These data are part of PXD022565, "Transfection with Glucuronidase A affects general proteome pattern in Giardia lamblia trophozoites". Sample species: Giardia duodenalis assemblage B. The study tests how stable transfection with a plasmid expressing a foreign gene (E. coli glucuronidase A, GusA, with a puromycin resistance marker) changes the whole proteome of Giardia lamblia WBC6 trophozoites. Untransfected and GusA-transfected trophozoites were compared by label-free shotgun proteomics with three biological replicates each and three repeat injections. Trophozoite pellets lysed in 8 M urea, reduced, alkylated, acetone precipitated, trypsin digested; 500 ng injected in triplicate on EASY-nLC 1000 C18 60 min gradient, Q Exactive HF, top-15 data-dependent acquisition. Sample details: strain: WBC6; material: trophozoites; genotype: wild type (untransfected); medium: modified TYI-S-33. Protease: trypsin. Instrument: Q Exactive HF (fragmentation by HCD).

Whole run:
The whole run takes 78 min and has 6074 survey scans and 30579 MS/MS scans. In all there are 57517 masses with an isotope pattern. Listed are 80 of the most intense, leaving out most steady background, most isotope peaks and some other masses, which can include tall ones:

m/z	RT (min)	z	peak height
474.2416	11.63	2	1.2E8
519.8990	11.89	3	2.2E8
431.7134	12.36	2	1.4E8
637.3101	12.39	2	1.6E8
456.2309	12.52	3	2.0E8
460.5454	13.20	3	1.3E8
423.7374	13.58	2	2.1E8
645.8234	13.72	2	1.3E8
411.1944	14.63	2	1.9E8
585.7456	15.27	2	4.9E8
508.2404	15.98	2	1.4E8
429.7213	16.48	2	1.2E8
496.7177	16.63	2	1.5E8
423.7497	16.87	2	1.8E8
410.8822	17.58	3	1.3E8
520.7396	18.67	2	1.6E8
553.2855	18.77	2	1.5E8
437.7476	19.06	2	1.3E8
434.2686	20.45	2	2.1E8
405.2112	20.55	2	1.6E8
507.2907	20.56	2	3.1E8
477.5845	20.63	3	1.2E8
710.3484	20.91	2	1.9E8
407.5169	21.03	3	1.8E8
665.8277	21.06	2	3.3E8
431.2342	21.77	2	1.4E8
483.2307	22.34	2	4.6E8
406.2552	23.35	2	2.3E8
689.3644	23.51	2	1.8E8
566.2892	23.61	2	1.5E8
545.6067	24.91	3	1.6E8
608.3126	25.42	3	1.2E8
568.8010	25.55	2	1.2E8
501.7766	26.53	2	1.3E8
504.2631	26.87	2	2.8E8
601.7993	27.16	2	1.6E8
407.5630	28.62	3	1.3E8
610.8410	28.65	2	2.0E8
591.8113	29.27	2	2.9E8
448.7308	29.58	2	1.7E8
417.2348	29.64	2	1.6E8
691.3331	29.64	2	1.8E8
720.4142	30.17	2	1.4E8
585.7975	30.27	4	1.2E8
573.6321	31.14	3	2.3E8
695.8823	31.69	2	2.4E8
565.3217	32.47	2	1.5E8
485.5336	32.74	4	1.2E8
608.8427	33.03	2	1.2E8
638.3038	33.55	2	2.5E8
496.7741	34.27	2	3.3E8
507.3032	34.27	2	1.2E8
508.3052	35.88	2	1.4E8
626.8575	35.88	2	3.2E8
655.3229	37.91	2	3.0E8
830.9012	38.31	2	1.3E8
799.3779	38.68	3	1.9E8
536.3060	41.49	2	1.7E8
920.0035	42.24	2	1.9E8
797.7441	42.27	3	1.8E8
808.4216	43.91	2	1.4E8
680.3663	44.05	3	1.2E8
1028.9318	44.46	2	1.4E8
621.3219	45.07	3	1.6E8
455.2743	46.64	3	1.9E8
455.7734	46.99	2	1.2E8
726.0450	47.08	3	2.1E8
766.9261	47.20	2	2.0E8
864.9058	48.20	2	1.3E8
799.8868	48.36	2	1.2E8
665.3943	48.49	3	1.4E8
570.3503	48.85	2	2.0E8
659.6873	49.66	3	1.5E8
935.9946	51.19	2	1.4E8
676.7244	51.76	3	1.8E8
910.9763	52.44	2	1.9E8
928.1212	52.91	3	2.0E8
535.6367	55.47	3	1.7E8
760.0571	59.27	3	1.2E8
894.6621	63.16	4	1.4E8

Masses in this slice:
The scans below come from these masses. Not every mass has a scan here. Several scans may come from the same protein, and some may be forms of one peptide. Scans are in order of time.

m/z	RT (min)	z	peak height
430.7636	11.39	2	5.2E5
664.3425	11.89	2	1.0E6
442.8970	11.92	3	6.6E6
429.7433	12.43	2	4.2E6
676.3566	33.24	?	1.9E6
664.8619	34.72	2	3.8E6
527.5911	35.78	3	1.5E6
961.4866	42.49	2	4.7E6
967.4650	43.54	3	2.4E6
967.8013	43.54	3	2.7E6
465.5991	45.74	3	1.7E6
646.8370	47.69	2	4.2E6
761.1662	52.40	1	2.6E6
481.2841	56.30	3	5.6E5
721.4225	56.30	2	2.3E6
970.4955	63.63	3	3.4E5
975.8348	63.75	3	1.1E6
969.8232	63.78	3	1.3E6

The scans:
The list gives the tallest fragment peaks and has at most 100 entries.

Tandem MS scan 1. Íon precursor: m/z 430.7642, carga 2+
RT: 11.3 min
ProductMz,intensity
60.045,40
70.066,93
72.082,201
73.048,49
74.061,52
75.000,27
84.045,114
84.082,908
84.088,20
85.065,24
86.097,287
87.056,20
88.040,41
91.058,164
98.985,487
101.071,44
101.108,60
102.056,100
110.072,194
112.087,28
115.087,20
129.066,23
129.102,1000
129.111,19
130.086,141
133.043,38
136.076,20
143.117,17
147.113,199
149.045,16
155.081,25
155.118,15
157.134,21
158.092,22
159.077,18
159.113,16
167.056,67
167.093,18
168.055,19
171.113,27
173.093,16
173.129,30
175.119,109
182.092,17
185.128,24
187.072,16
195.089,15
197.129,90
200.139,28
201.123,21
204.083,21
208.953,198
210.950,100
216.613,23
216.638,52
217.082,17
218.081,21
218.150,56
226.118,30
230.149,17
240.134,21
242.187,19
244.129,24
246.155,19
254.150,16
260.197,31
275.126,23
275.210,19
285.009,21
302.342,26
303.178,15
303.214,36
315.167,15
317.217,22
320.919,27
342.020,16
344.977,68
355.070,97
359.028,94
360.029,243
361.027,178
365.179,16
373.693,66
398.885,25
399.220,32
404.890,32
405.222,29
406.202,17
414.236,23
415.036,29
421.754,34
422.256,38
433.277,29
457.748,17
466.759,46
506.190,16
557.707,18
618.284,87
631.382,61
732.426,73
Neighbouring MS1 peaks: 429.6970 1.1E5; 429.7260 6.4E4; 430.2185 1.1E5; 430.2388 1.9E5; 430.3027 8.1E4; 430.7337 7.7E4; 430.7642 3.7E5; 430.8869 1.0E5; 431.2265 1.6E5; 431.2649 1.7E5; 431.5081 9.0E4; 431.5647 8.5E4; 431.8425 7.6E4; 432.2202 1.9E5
Ion assignments:
72.08: immonium V
74.06: immonium T
84.08: immonium K-NH3
101.11: a_1
129.10: y_1-H2O
130.09: y_1-NH3
147.11: y_1
200.14: y_2-H2O
201.12: y_2-NH3
218.15: y_2
230.15: b_2
317.22: y_3
421.75: prec-H2O(2+)
422.26: prec-NH3(2+)
631.38: y_7
732.43: y_8
Proposed sequence: KTAATAVAK (prob. 75%)

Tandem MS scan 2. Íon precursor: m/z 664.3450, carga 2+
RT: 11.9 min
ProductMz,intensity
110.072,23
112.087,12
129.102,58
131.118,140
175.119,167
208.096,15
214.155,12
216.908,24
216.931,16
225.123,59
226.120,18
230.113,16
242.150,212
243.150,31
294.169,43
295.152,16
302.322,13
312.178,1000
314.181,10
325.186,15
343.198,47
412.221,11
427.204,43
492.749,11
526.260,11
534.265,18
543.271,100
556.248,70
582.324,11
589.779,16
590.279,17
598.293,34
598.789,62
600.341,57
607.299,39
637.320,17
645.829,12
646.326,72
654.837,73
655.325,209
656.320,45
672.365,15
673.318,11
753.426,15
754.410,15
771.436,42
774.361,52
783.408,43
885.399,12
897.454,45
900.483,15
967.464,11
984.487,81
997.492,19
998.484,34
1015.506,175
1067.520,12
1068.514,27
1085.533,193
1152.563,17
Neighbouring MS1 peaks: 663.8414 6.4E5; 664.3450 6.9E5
Ion assignments:
110.07: immonium H
112.09: immonium R-NH3
175.12: y_1
214.16: a_2
225.12: b_2-NH3
230.11: internal QT
242.15: b_2
294.17: y_2-H2O
295.15: y_2-NH3
312.18: y_2
325.19: b_3-H2O
343.20: b_3
412.22: b_4-H2O
427.20: y_3
492.75: y_8(2+)
526.26: b_5-H2O
534.27: y_9-H2O(2+)
543.27: y_9(2+)
556.25: y_4
598.29: y_10-H2O(2+)
598.79: y_10-NH3(2+)
607.30: y_10(2+)
654.84: prec-H2O(2+)
672.37: b_6
753.43: b_7-H2O
754.41: b_7-NH3
771.44: b_7
783.41: y_6
897.45: y_7
900.48: b_8
967.46: y_8-NH3
984.49: y_8
997.49: b_9-H2O
998.48: b_9-NH3
1015.51: b_9
1067.52: y_9-H2O
1068.51: y_9-NH3
1085.53: y_9
1152.56: b_10
Proposed sequence: LQTSNKVEDHR selected as M+1 (prob. 99%)

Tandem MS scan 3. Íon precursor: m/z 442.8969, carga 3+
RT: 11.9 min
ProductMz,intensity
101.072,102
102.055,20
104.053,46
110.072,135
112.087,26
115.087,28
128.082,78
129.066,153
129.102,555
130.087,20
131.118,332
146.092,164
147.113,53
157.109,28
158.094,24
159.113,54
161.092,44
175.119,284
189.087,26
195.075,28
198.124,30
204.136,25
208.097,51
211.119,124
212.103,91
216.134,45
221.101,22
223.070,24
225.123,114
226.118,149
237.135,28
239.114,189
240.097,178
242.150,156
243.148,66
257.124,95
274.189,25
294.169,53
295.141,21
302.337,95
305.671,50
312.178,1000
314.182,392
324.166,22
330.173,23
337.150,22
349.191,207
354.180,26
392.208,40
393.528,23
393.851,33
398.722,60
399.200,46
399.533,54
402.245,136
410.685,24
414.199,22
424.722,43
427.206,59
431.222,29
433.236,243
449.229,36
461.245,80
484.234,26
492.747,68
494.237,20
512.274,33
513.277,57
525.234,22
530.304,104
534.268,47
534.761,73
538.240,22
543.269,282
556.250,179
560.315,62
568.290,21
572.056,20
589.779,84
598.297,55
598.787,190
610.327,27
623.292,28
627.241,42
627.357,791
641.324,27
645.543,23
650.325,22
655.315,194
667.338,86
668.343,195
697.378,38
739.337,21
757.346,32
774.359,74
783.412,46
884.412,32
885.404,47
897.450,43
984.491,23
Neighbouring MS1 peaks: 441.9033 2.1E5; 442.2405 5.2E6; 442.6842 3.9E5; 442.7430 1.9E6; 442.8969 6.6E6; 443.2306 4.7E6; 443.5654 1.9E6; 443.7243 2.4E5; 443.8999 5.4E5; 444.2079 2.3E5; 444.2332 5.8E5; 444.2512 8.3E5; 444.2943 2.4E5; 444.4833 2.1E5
Ion assignments:
101.07: immonium Q
102.06: immonium E
110.07: immonium H
112.09: immonium R-NH3
157.11: y_1-H2O
158.09: y_1-NH3
175.12: y_1
225.12: b_2-NH3
242.15: b_2
294.17: y_2-H2O
312.18: y_2
392.21: y_6(2+)
427.21: y_3
431.22: internal TSNK
449.23: y_7(2+)
484.23: y_8-NH3(2+)
492.75: y_8(2+)
534.27: y_9-H2O(2+)
534.76: y_9-NH3(2+)
538.24: y_4-H2O
543.27: y_9(2+)
556.25: y_4
598.30: y_10-H2O(2+)
598.79: y_10-NH3(2+)
655.32: y_5
783.41: y_6
897.45: y_7
984.49: y_8
Proposed sequence: LQTSNKVEDHR (prob. 99%)
Likely also present: QQPQGAVR [z=2] - b_2 257.12, y_2 274.19, b_3 354.18, y_4 402.25, y_5 530.30, y_6 627.36

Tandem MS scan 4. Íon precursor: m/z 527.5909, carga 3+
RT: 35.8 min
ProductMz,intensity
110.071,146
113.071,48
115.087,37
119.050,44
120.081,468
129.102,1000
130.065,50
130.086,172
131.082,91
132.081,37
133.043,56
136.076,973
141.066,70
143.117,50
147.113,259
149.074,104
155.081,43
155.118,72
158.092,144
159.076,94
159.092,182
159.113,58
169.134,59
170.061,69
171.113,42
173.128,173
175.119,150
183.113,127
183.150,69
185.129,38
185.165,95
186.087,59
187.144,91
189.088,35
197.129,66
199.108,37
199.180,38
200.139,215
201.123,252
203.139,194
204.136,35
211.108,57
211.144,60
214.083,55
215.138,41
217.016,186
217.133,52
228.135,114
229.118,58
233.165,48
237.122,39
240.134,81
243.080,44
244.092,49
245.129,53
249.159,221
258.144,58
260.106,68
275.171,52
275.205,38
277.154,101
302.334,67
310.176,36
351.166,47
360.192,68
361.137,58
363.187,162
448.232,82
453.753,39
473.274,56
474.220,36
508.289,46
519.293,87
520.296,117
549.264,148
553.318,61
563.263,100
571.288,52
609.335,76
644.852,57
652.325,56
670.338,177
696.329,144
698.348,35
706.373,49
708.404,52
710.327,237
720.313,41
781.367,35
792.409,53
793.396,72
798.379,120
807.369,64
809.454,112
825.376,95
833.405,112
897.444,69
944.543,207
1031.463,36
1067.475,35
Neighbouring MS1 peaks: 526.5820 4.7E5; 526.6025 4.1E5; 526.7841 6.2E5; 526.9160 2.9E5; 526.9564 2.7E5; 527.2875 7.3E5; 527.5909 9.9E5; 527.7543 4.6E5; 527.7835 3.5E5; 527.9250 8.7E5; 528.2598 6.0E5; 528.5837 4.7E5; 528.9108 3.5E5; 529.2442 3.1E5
Ion assignments:
120.08: immonium F
129.10: y_1-H2O
130.09: y_1-NH3
147.11: y_1
158.09: a_2
159.09: immonium W
186.09: b_2
258.14: y_2-H2O
363.19: y_3
549.26: y_4
696.33: y_5
698.35: y_11(2+)
807.37: y_6-H2O
825.38: y_6
Proposed sequence: NAAKEELEFWSEK (prob. 99%)

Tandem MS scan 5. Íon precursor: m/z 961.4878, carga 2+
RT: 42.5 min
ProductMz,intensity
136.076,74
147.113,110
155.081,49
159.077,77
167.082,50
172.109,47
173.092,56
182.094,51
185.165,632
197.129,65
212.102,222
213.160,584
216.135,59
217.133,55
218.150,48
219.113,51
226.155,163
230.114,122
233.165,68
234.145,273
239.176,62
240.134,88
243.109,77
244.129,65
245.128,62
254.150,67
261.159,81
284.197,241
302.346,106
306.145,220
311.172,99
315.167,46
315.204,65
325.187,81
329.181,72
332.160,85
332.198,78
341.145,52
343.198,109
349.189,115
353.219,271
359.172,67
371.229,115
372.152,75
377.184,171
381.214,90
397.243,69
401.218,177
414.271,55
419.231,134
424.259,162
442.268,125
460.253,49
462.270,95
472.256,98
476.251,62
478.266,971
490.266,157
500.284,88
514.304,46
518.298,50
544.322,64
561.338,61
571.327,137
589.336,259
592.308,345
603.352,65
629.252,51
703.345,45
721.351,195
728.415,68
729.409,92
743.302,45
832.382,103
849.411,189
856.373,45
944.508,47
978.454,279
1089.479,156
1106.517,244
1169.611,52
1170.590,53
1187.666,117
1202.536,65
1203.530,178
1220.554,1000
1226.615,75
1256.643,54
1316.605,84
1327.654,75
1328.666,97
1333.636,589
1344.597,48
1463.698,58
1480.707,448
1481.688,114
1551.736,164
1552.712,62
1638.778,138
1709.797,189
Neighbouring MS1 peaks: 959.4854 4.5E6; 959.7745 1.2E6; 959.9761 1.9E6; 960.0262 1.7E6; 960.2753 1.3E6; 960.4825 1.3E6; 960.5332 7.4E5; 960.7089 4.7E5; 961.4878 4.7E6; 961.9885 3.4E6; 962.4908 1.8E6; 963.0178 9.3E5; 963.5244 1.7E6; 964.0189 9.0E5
Ion assignments:
147.11: y_1
159.08: internal AS
185.17: a_2
212.10: internal NP
213.16: b_2
216.14: y_2-H2O
217.13: internal PF-CO
219.11: internal AF
230.11: internal ASA
233.17: internal FI-CO
234.15: y_2
243.11: internal NQ
245.13: internal PF
261.16: internal FI
284.20: b_3
306.15: internal SAF
329.18: internal VASA
332.16: internal PFS
332.20: internal AFI
341.15: internal ENP
353.22: b_4-H2O
359.17: internal NPF
371.23: b_4
372.15: internal NQE
377.18: internal ASAF
381.21: y_3
414.27: a_5
419.23: internal SAFI
424.26: b_5-H2O
442.27: b_5
460.25: y_4-H2O
478.27: y_4
561.34: a_6
571.33: b_6-H2O
589.34: b_6
592.31: y_5
703.35: y_6-H2O
721.35: y_6
832.38: y_7-NH3
849.41: y_7
978.45: y_8
1089.48: y_9-NH3
1106.52: y_9
1202.54: y_10-H2O
1203.53: y_10-NH3
1220.55: y_10
1316.61: y_11-NH3
1333.64: y_11
1480.71: y_12
1551.74: y_13
1638.78: y_14
Proposed sequence: LVASAFINQEQENPFSK (prob. 99%)

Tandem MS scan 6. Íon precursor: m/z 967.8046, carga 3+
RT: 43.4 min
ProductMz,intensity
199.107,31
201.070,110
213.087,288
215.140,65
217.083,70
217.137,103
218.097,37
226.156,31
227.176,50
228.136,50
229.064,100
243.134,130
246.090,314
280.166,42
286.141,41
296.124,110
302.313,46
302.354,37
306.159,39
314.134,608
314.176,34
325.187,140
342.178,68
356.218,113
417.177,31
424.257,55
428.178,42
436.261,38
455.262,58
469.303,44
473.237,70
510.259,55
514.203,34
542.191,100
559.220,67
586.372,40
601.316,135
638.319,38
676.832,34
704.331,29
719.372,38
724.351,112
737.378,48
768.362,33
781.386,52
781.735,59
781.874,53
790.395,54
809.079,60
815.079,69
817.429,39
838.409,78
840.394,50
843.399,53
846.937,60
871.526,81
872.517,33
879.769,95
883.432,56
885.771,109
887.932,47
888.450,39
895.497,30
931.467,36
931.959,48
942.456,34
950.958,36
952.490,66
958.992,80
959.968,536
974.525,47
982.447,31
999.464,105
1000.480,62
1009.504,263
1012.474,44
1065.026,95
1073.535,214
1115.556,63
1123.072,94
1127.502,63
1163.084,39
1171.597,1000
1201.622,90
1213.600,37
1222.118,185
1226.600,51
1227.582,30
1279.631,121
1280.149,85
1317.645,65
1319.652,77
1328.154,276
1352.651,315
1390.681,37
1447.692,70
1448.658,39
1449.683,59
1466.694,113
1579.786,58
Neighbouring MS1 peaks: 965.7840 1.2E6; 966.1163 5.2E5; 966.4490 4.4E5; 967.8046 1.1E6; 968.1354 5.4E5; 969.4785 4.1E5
Ion assignments:
199.11: internal TP
213.09: internal PD
217.08: internal DT
218.10: a_2
228.14: internal VQ
229.06: b_2-NH3
246.09: b_2
296.12: internal PDT-H2O
314.13: internal PDT
325.19: internal PVQ
424.26: internal PVQV
428.18: internal NPDT
436.26: y_7(2+)
510.26: internal PDTPV
542.19: b_5-NH3
559.22: b_5
586.37: y_5
601.32: y_10(2+)
638.32: internal PDTPVQ
724.35: y_12(2+)
781.87: y_13(2+)
838.41: y_14(2+)
871.53: y_7
885.77: y_24(3+)
887.93: y_15(2+)
931.47: y_16(2+)
950.96: y_17-H2O(2+)
959.97: y_17(2+)
1009.50: y_18(2+)
1065.03: y_19-NH3(2+)
1073.54: y_19(2+)
1123.07: y_20(2+)
1163.08: y_21-NH3(2+)
1171.60: y_21(2+)
1201.62: y_10
1213.60: y_22-NH3(2+)
1222.12: y_22(2+)
1279.63: y_23(2+)
1319.65: y_24-NH3(2+)
1328.15: y_24(2+)
1447.69: y_12
Proposed sequence: MNPDTPVQVGSVLDMDSQDREQAVIR selected as M+1 (prob. 99%)

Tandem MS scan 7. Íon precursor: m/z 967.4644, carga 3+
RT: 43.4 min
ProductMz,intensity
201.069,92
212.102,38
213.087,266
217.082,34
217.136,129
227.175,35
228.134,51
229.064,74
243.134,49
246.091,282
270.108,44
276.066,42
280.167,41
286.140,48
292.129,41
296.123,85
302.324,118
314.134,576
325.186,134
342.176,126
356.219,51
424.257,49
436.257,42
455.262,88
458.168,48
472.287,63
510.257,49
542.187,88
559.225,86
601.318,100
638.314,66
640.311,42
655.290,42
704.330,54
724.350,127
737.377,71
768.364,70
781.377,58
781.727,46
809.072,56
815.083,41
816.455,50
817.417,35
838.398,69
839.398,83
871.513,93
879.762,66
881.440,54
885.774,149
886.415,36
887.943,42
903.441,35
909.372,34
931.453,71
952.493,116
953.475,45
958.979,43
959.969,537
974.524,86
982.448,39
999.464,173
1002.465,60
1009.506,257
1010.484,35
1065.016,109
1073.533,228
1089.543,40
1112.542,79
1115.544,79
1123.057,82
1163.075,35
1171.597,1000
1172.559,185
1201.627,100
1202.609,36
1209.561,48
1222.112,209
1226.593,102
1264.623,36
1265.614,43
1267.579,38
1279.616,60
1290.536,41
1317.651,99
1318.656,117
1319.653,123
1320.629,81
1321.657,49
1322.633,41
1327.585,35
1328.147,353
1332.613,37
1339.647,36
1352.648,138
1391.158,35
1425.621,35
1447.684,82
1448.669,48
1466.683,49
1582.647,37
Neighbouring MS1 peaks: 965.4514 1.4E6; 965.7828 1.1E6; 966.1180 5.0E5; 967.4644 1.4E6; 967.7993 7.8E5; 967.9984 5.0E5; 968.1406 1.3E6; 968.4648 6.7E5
Ion assignments:
212.10: internal NP
213.09: internal PD
217.08: internal DT
228.13: internal VQ
229.06: b_2-NH3
246.09: b_2
296.12: internal PDT-H2O
314.13: internal PDT
325.19: internal PVQ
424.26: internal PVQV
436.26: y_7(2+)
458.17: b_4
510.26: internal PDTPV
542.19: b_5-NH3
559.23: b_5
601.32: y_10(2+)
638.31: internal PDTPVQ
724.35: y_12(2+)
838.40: y_14(2+)
871.51: y_7
885.77: y_24(3+)
887.94: y_15(2+)
931.45: y_16(2+)
959.97: y_17(2+)
982.45: b_9
1009.51: y_18(2+)
1065.02: y_19-NH3(2+)
1073.53: y_19(2+)
1123.06: y_20(2+)
1163.08: y_21-NH3(2+)
1171.60: y_21(2+)
1201.63: y_10
1222.11: y_22(2+)
1279.62: y_23(2+)
1319.65: y_24-NH3(2+)
1321.66: b_13-NH3
1328.15: y_24(2+)
1447.68: y_12
Proposed sequence: MNPDTPVQVGSVLDMDSQDREQAVIR (prob. 99%)

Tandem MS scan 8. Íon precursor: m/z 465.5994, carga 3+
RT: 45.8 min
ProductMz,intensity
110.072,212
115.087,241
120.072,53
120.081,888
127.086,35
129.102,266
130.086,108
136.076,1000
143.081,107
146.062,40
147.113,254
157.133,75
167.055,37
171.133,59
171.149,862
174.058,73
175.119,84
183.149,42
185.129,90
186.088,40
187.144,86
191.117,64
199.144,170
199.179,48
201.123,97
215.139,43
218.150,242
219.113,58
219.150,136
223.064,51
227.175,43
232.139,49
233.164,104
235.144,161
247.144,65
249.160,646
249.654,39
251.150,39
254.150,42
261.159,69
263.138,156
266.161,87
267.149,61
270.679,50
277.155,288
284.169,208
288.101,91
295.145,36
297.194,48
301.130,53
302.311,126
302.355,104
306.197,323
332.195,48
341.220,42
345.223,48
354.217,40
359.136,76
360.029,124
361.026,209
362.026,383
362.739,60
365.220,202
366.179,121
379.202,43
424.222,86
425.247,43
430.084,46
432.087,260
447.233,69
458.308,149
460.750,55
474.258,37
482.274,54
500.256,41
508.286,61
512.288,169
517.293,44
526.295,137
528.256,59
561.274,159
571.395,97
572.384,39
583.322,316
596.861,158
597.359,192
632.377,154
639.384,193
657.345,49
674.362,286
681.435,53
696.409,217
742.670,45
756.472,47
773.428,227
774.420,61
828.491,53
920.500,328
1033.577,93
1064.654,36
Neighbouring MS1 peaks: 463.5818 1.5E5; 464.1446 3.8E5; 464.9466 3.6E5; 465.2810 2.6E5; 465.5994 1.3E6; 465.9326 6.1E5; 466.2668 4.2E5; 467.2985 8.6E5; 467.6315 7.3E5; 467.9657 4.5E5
Ion assignments:
110.07: immonium H
120.08: immonium F
129.10: y_1-H2O
130.09: y_1-NH3
136.08: immonium Y
147.11: y_1
171.15: a_2
199.14: b_2
266.16: y_2-H2O
267.15: y_2-NH3
284.17: y_2
424.22: internal YLF
447.23: y_3
460.75: y_7(2+)
517.29: y_8(2+)
528.26: internal LNYH
561.27: y_4
657.35: y_5-NH3
674.36: y_5
773.43: y_6
920.50: y_7
1033.58: y_8
Proposed sequence: VVYLFVLNYHK (prob. 99%)

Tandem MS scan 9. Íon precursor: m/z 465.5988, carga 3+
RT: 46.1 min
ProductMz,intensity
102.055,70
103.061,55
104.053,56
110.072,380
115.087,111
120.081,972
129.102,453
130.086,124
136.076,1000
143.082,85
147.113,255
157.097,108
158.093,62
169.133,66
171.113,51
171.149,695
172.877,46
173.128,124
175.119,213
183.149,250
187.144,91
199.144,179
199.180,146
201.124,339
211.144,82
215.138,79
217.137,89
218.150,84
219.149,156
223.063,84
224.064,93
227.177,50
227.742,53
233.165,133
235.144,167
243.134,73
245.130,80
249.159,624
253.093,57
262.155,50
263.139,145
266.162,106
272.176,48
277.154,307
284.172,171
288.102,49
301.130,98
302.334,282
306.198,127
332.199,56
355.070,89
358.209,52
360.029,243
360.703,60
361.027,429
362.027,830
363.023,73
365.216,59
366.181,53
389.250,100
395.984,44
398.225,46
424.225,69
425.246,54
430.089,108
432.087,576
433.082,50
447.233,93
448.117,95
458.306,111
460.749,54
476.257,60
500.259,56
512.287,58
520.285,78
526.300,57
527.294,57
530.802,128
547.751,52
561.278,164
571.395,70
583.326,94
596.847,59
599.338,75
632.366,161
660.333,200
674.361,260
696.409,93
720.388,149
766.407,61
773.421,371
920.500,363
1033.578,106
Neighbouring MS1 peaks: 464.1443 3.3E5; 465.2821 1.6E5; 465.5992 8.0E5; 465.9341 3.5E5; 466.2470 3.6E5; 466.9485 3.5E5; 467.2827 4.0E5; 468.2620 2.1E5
Same precursor as scan 8 and at about the same time. Recurring here: scan 8's y_2, y_3, y_4, y_5, y_6, y_7, y_7(2+) and y_8.
Ion assignments:
110.07: immonium H
120.08: immonium F
129.10: y_1-H2O
130.09: y_1-NH3
136.08: immonium Y
147.11: y_1
171.15: a_2
199.14: b_2
266.16: y_2-H2O
284.17: y_2
424.23: internal YLF
447.23: y_3
460.75: y_7(2+)
561.28: y_4
674.36: y_5
773.42: y_6
920.50: y_7
1033.58: y_8
Proposed sequence: VVYLFVLNYHK (prob. 99%)

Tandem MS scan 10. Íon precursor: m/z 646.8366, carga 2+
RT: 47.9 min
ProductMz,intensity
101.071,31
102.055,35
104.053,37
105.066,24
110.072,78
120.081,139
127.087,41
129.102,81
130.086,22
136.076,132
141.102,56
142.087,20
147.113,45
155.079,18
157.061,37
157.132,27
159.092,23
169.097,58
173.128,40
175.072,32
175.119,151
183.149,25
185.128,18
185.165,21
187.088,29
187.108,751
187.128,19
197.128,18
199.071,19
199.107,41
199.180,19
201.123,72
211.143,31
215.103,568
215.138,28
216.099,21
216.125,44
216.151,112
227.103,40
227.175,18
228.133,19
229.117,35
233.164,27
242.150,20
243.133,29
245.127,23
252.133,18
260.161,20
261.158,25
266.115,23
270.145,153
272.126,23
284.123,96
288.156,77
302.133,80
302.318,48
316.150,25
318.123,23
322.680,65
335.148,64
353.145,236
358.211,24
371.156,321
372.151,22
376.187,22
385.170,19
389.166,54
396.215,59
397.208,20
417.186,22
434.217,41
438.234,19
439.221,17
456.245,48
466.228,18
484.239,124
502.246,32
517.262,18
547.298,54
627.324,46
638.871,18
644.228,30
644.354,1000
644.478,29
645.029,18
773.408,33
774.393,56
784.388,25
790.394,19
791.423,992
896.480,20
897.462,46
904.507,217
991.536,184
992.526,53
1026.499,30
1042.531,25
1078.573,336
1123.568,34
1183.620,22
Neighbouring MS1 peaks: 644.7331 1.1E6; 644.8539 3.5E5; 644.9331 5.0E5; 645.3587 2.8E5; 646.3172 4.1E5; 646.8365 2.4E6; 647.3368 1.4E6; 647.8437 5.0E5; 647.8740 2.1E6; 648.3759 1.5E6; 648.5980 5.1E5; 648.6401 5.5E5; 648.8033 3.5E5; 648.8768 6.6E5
Ion assignments:
120.08: immonium F
157.06: internal SS-H2O
173.13: internal SI-CO
175.07: internal SS
175.12: y_1
183.15: internal PL-CO
187.11: a_2
201.12: internal SI
211.14: internal PL
215.10: b_2
233.16: internal IF-CO
245.13: internal FP
261.16: internal IF
270.15: internal SSI-H2O
284.12: b_3-H2O
288.16: internal SSI
302.13: b_3
318.12: y_2-NH3
322.68: y_5(2+)
335.15: y_2
358.21: internal IFP
371.16: b_4-H2O
389.17: b_4
396.22: y_6(2+)
417.19: y_3-NH3
434.22: y_3
484.24: b_5-H2O
502.25: b_5
547.30: y_4
627.32: y_5-NH3
644.35: y_5
774.39: y_6-NH3
791.42: y_6
904.51: y_7
991.54: y_8
1078.57: y_9
Proposed sequence: DVSSIFPLVC[Carbamidomethyl]R (prob. 99%)

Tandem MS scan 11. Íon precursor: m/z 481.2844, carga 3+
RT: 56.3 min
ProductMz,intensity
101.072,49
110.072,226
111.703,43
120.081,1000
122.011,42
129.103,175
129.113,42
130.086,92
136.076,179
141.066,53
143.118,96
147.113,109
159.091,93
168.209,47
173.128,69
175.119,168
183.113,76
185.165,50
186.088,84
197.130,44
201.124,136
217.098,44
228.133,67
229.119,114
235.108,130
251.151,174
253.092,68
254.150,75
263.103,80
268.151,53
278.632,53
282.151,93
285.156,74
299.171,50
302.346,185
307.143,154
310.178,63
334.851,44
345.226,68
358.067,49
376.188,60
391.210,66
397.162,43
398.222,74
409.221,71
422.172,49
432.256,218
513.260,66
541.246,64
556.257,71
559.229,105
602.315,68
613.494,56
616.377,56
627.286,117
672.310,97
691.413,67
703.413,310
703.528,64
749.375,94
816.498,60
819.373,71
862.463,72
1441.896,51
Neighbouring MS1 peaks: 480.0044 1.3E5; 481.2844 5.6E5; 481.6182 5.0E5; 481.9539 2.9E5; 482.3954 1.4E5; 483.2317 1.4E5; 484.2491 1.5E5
Ion assignments:
101.07: immonium Q
129.11: immonium R
175.12: y_1
201.12: a_2
229.12: b_2
310.18: b_3-H2O
345.23: y_3
432.26: y_4
513.26: b_5
616.38: y_6
703.41: y_7
816.50: y_8
Proposed sequence: EVVGQILSALSLGR (prob. 99%)

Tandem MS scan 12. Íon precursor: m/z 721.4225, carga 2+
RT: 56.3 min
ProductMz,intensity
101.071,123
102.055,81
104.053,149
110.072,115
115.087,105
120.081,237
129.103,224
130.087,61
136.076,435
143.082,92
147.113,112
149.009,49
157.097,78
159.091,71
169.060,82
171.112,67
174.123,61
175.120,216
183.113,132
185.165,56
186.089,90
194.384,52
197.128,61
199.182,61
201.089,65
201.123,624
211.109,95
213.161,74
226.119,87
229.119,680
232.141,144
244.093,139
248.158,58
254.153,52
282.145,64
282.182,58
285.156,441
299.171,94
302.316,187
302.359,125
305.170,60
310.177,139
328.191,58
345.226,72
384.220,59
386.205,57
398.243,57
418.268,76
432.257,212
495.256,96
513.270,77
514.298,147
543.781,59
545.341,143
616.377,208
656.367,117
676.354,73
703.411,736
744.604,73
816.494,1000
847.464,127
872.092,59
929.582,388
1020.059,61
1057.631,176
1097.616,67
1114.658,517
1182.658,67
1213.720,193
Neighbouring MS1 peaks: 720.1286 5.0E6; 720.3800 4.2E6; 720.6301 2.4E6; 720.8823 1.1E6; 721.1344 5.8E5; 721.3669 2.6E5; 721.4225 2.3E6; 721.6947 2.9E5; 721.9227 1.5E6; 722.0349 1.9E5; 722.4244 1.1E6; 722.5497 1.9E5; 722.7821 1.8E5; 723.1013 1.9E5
The same neutral mass as scan 11, in a different charge state and at about the same time. Recurring here: scan 11's b_2, b_5, y_1, y_3, y_4, y_6, y_7 and y_8.
Ion assignments:
101.07: immonium Q
102.06: a_1
129.10: internal VG-CO
157.10: internal VG
171.11: internal LG
175.12: y_1
186.09: internal GQ
201.12: a_2
211.11: b_2-H2O
229.12: b_2
232.14: y_2
285.16: internal VGQ
299.17: internal GQI
310.18: b_3-H2O
328.19: b_3
345.23: y_3
398.24: internal VGQI
432.26: y_4
495.26: b_5-H2O
513.27: b_5
545.34: y_5
616.38: y_6
703.41: y_7
816.49: y_8
929.58: y_9
1057.63: y_10
1097.62: b_11
1114.66: y_11
1213.72: y_12
Proposed sequence: EVVGQILSALSLGR (prob. 99%)

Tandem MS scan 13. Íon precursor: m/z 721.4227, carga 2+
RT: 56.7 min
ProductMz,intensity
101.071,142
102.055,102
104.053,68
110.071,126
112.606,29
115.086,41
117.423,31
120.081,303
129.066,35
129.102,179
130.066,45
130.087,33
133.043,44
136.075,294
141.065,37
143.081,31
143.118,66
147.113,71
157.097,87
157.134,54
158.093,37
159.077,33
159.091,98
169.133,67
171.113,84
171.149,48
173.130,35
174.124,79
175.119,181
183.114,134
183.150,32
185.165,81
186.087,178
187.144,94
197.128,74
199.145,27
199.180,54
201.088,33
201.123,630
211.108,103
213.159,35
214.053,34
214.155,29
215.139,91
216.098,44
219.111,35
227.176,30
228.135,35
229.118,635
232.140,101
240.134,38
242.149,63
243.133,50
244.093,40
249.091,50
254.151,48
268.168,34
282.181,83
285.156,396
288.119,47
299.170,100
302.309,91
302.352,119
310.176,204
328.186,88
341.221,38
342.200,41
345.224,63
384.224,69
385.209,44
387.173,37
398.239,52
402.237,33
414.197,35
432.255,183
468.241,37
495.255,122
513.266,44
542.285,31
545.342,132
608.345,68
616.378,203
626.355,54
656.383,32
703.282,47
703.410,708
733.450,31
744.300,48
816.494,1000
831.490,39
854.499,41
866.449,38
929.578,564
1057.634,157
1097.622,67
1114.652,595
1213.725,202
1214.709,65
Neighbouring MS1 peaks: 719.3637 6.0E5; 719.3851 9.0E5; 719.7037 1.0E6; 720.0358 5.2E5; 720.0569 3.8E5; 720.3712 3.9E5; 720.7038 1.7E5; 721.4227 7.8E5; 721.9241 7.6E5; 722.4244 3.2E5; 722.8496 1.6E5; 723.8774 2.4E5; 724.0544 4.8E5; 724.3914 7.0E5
The same precursor as scan 12 and at about the same time. The peaks in common include scan 12's y_5, y_6, y_7, y_8, y_9, y_10, y_11 and y_12.
Ion assignments:
101.07: immonium Q
102.06: a_1
129.10: internal VG-CO
141.07: internal SA-H2O
143.12: internal LG-CO
157.10: internal VG
158.09: y_1-NH3
159.08: internal SA
171.11: internal LG
171.15: internal VV-CO
175.12: y_1
186.09: internal GQ
199.15: internal VV
199.18: internal IL-CO
201.12: a_2
211.11: b_2-H2O
214.16: internal QI-CO
227.18: internal IL
229.12: b_2
232.14: y_2
242.15: internal QI
285.16: internal VGQ
299.17: internal GQI
310.18: b_3-H2O
328.19: b_3
345.22: y_3
384.22: internal VVGQ
385.21: b_4
398.24: internal VGQI
432.26: y_4
495.26: b_5-H2O
513.27: b_5
545.34: y_5
608.35: b_6-H2O
616.38: y_6
626.36: b_6
703.41: y_7
816.49: y_8
929.58: y_9
1057.63: y_10
1097.62: b_11
1114.65: y_11
1213.73: y_12
Proposed sequence: EVVGQILSALSLGR (prob. 99%)

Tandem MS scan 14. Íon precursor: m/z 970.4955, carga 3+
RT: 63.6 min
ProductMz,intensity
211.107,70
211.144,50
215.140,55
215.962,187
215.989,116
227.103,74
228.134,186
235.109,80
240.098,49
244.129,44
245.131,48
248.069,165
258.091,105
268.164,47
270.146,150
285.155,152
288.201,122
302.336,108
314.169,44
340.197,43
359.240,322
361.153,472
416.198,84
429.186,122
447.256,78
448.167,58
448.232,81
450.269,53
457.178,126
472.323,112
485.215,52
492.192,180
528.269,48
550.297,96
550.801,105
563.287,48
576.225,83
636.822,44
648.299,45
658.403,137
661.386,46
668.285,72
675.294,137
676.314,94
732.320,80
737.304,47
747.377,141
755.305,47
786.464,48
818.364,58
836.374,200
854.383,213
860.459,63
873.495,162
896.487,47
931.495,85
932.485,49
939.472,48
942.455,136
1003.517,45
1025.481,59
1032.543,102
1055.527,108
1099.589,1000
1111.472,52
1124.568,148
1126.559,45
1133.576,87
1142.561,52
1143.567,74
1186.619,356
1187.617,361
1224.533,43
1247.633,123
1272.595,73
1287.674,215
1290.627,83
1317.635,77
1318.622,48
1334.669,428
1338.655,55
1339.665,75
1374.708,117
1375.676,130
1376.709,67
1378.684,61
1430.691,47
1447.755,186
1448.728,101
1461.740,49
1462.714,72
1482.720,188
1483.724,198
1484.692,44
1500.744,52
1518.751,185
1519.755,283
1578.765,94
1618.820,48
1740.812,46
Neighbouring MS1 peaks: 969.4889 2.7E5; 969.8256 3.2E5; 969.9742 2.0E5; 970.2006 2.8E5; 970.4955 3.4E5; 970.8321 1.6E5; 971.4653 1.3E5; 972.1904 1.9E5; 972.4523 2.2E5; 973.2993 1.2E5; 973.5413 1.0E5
Ion assignments:
211.11: b_2-NH3
228.13: b_2
244.13: internal VGS
268.16: internal GPL
285.16: b_3
288.20: y_2
359.24: y_3
416.20: b_4
448.17: internal GMC[Carbamidomethyl]V
472.32: y_4
550.30: y_9(2+)
550.80: y_9(2+) M+1
576.23: b_5
658.40: y_5
675.29: b_6
732.32: b_7
786.46: y_6
873.50: y_7
942.46: b_9
1055.53: b_10
1099.59: y_9
1124.57: b_11-H2O
1142.56: b_11
1143.57: b_11 M+1
1186.62: y_10
1187.62: y_10 M+1
1272.60: b_12-NH3
1287.67: y_11
1374.71: y_12
1461.74: y_13
1500.74: y_14-H2O
1518.75: y_14
1519.76: y_14 M+1
Proposed sequence: VQGMC[Carbamidomethyl]VGPLLSFVGSSTSPESQWIALR selected as M+3 (prob. 99%)

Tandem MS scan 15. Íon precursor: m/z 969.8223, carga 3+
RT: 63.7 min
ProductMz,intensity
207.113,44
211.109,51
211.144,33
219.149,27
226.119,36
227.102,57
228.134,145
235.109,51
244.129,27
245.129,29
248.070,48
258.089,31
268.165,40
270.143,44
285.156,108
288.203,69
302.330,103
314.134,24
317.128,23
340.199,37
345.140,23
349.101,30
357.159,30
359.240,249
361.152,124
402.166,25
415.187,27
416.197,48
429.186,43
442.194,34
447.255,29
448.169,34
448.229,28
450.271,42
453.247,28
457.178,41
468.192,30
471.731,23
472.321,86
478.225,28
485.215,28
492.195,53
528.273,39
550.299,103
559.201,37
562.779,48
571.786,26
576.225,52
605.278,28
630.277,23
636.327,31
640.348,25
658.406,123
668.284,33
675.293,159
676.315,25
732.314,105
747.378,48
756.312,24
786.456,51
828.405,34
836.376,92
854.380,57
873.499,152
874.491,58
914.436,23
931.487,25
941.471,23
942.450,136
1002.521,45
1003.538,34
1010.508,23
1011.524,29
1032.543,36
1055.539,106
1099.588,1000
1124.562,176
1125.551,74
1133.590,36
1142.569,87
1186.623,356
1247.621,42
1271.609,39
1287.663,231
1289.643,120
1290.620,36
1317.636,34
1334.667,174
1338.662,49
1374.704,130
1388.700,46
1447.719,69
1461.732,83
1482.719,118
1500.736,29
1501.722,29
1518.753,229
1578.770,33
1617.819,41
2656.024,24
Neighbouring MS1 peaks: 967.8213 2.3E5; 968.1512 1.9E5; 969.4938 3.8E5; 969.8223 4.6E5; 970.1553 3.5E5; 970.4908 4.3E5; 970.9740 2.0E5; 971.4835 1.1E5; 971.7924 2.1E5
Ion assignments:
207.11: internal SF-CO
211.11: b_2-NH3
211.14: internal PL
226.12: internal VGS-H2O
227.10: internal PE
228.13: b_2
235.11: internal SF
244.13: internal VGS
268.17: internal GPL
285.16: b_3
288.20: y_2
314.13: internal SPE
317.13: internal QGM
345.14: internal ESQ
349.10: internal GMC[Carbamidomethyl]
359.24: y_3
416.20: b_4
442.19: internal PESQ
448.17: internal GMC[Carbamidomethyl]V
472.32: y_4
550.30: y_9(2+)
559.20: b_5-NH3
576.23: b_5
658.41: y_5
675.29: b_6
732.31: b_7
786.46: y_6
873.50: y_7
942.45: b_9
1002.52: y_8
1055.54: b_10
1099.59: y_9
1124.56: b_11-H2O
1125.55: b_11-NH3
1142.57: b_11
1186.62: y_10
1271.61: b_12-H2O
1287.66: y_11
1289.64: b_12
1374.70: y_12
1388.70: b_13
1461.73: y_13
1500.74: y_14-H2O
1501.72: y_14-NH3
1518.75: y_14
1617.82: y_15
Proposed sequence: VQGMC[Carbamidomethyl]VGPLLSFVGSSTSPESQWIALR selected as M+1 (prob. 99%)

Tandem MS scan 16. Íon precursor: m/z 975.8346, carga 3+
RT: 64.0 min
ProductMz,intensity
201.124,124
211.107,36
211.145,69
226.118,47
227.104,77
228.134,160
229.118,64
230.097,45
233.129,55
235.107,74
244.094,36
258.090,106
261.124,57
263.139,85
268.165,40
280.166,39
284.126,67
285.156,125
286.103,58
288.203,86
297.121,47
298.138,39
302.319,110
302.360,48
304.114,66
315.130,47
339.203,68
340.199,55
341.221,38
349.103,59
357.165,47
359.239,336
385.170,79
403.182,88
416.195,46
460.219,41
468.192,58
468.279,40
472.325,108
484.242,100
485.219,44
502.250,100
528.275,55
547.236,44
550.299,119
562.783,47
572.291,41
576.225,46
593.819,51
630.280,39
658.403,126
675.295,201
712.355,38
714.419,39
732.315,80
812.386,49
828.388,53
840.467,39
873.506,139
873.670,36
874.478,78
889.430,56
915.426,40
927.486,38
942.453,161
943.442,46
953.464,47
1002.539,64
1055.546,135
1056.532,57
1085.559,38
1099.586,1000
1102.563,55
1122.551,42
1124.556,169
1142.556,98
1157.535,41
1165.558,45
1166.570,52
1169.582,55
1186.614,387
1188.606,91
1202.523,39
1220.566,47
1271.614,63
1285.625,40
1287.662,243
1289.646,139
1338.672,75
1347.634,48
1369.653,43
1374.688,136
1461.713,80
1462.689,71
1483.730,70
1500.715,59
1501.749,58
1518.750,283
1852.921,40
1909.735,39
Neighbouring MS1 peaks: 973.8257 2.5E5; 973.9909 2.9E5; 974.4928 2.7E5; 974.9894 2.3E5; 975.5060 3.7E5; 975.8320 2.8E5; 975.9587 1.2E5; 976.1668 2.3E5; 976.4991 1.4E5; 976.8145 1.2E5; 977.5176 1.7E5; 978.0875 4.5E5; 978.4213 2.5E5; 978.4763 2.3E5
Ion assignments:
201.12: internal LS
211.11: b_2-NH3
227.10: internal PE
228.13: b_2
235.11: internal SF
285.16: b_3
288.20: y_2
359.24: y_3
416.20: b_4
472.33: y_4
550.30: y_9(2+)
576.23: b_5
593.82: y_10(2+)
658.40: y_5
675.30: b_6
732.32: b_7
873.51: y_7
1002.54: y_8
1099.59: y_9
1169.58: y_10-NH3
1186.61: y_10
1287.66: y_11
1374.69: y_12
1461.71: b_14
1501.75: y_14-NH3
1518.75: y_14
Proposed sequence: VQGMC[Carbamidomethyl]VGP[Oxidation]LLSFVGSSTSPESQWIALR selected as M+3 (prob. 90%)

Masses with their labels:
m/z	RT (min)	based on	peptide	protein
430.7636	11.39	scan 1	KTAATAVAK (uncertain)	Beta adaptin (A0A132NWF1), if the peptide is right
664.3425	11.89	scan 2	LQTSNKVEDHR selected as M+1	Beta adaptin (A0A132NWF1)
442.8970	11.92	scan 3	LQTSNKVEDHR	Beta adaptin (A0A132NWF1)
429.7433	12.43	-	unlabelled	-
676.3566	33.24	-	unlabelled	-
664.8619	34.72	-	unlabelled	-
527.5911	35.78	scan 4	NAAKEELEFWSEK	Beta adaptin (A0A132NWF1)
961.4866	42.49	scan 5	LVASAFINQEQENPFSK	Beta adaptin (A0A132NWF1)
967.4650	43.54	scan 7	MNPDTPVQVGSVLDMDSQDREQAVIR	Beta adaptin (A0A132NWF1)
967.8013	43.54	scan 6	MNPDTPVQVGSVLDMDSQDREQAVIR selected as M+1	Beta adaptin (A0A132NWF1)
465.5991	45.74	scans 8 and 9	VVYLFVLNYHK	Beta adaptin (A0A132NWF1)
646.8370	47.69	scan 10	DVSSIFPLVC[Carbamidomethyl]R	Beta adaptin (A0A132NWF1)
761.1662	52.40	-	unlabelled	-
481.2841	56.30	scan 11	EVVGQILSALSLGR	Beta adaptin (A0A132NWF1)
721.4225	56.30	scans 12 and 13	EVVGQILSALSLGR	Beta adaptin (A0A132NWF1)
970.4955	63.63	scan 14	VQGMC[Carbamidomethyl]VGPLLSFVGSSTSPESQWIALR selected as M+3	Beta adaptin (A0A132NWF1)
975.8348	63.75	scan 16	VQGMC[Carbamidomethyl]VGP[Oxidation]LLSFVGSSTSPESQWIALR selected as M+3	Beta adaptin (A0A132NWF1)
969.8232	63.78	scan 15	VQGMC[Carbamidomethyl]VGPLLSFVGSSTSPESQWIALR selected as M+1	Beta adaptin (A0A132NWF1)

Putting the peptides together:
- Scans 2, 3, 4, 5, 6, 7, 8, 9, 10, 11, 12, 13, 14, 15 and 16: 8 peptides of Beta adaptin (QR46_1580, A0A132NWF1). These scans cover residues 10-58, 70-106, 297-323 and 327-343 of its 1142 residues. Scan 1 may belong here too.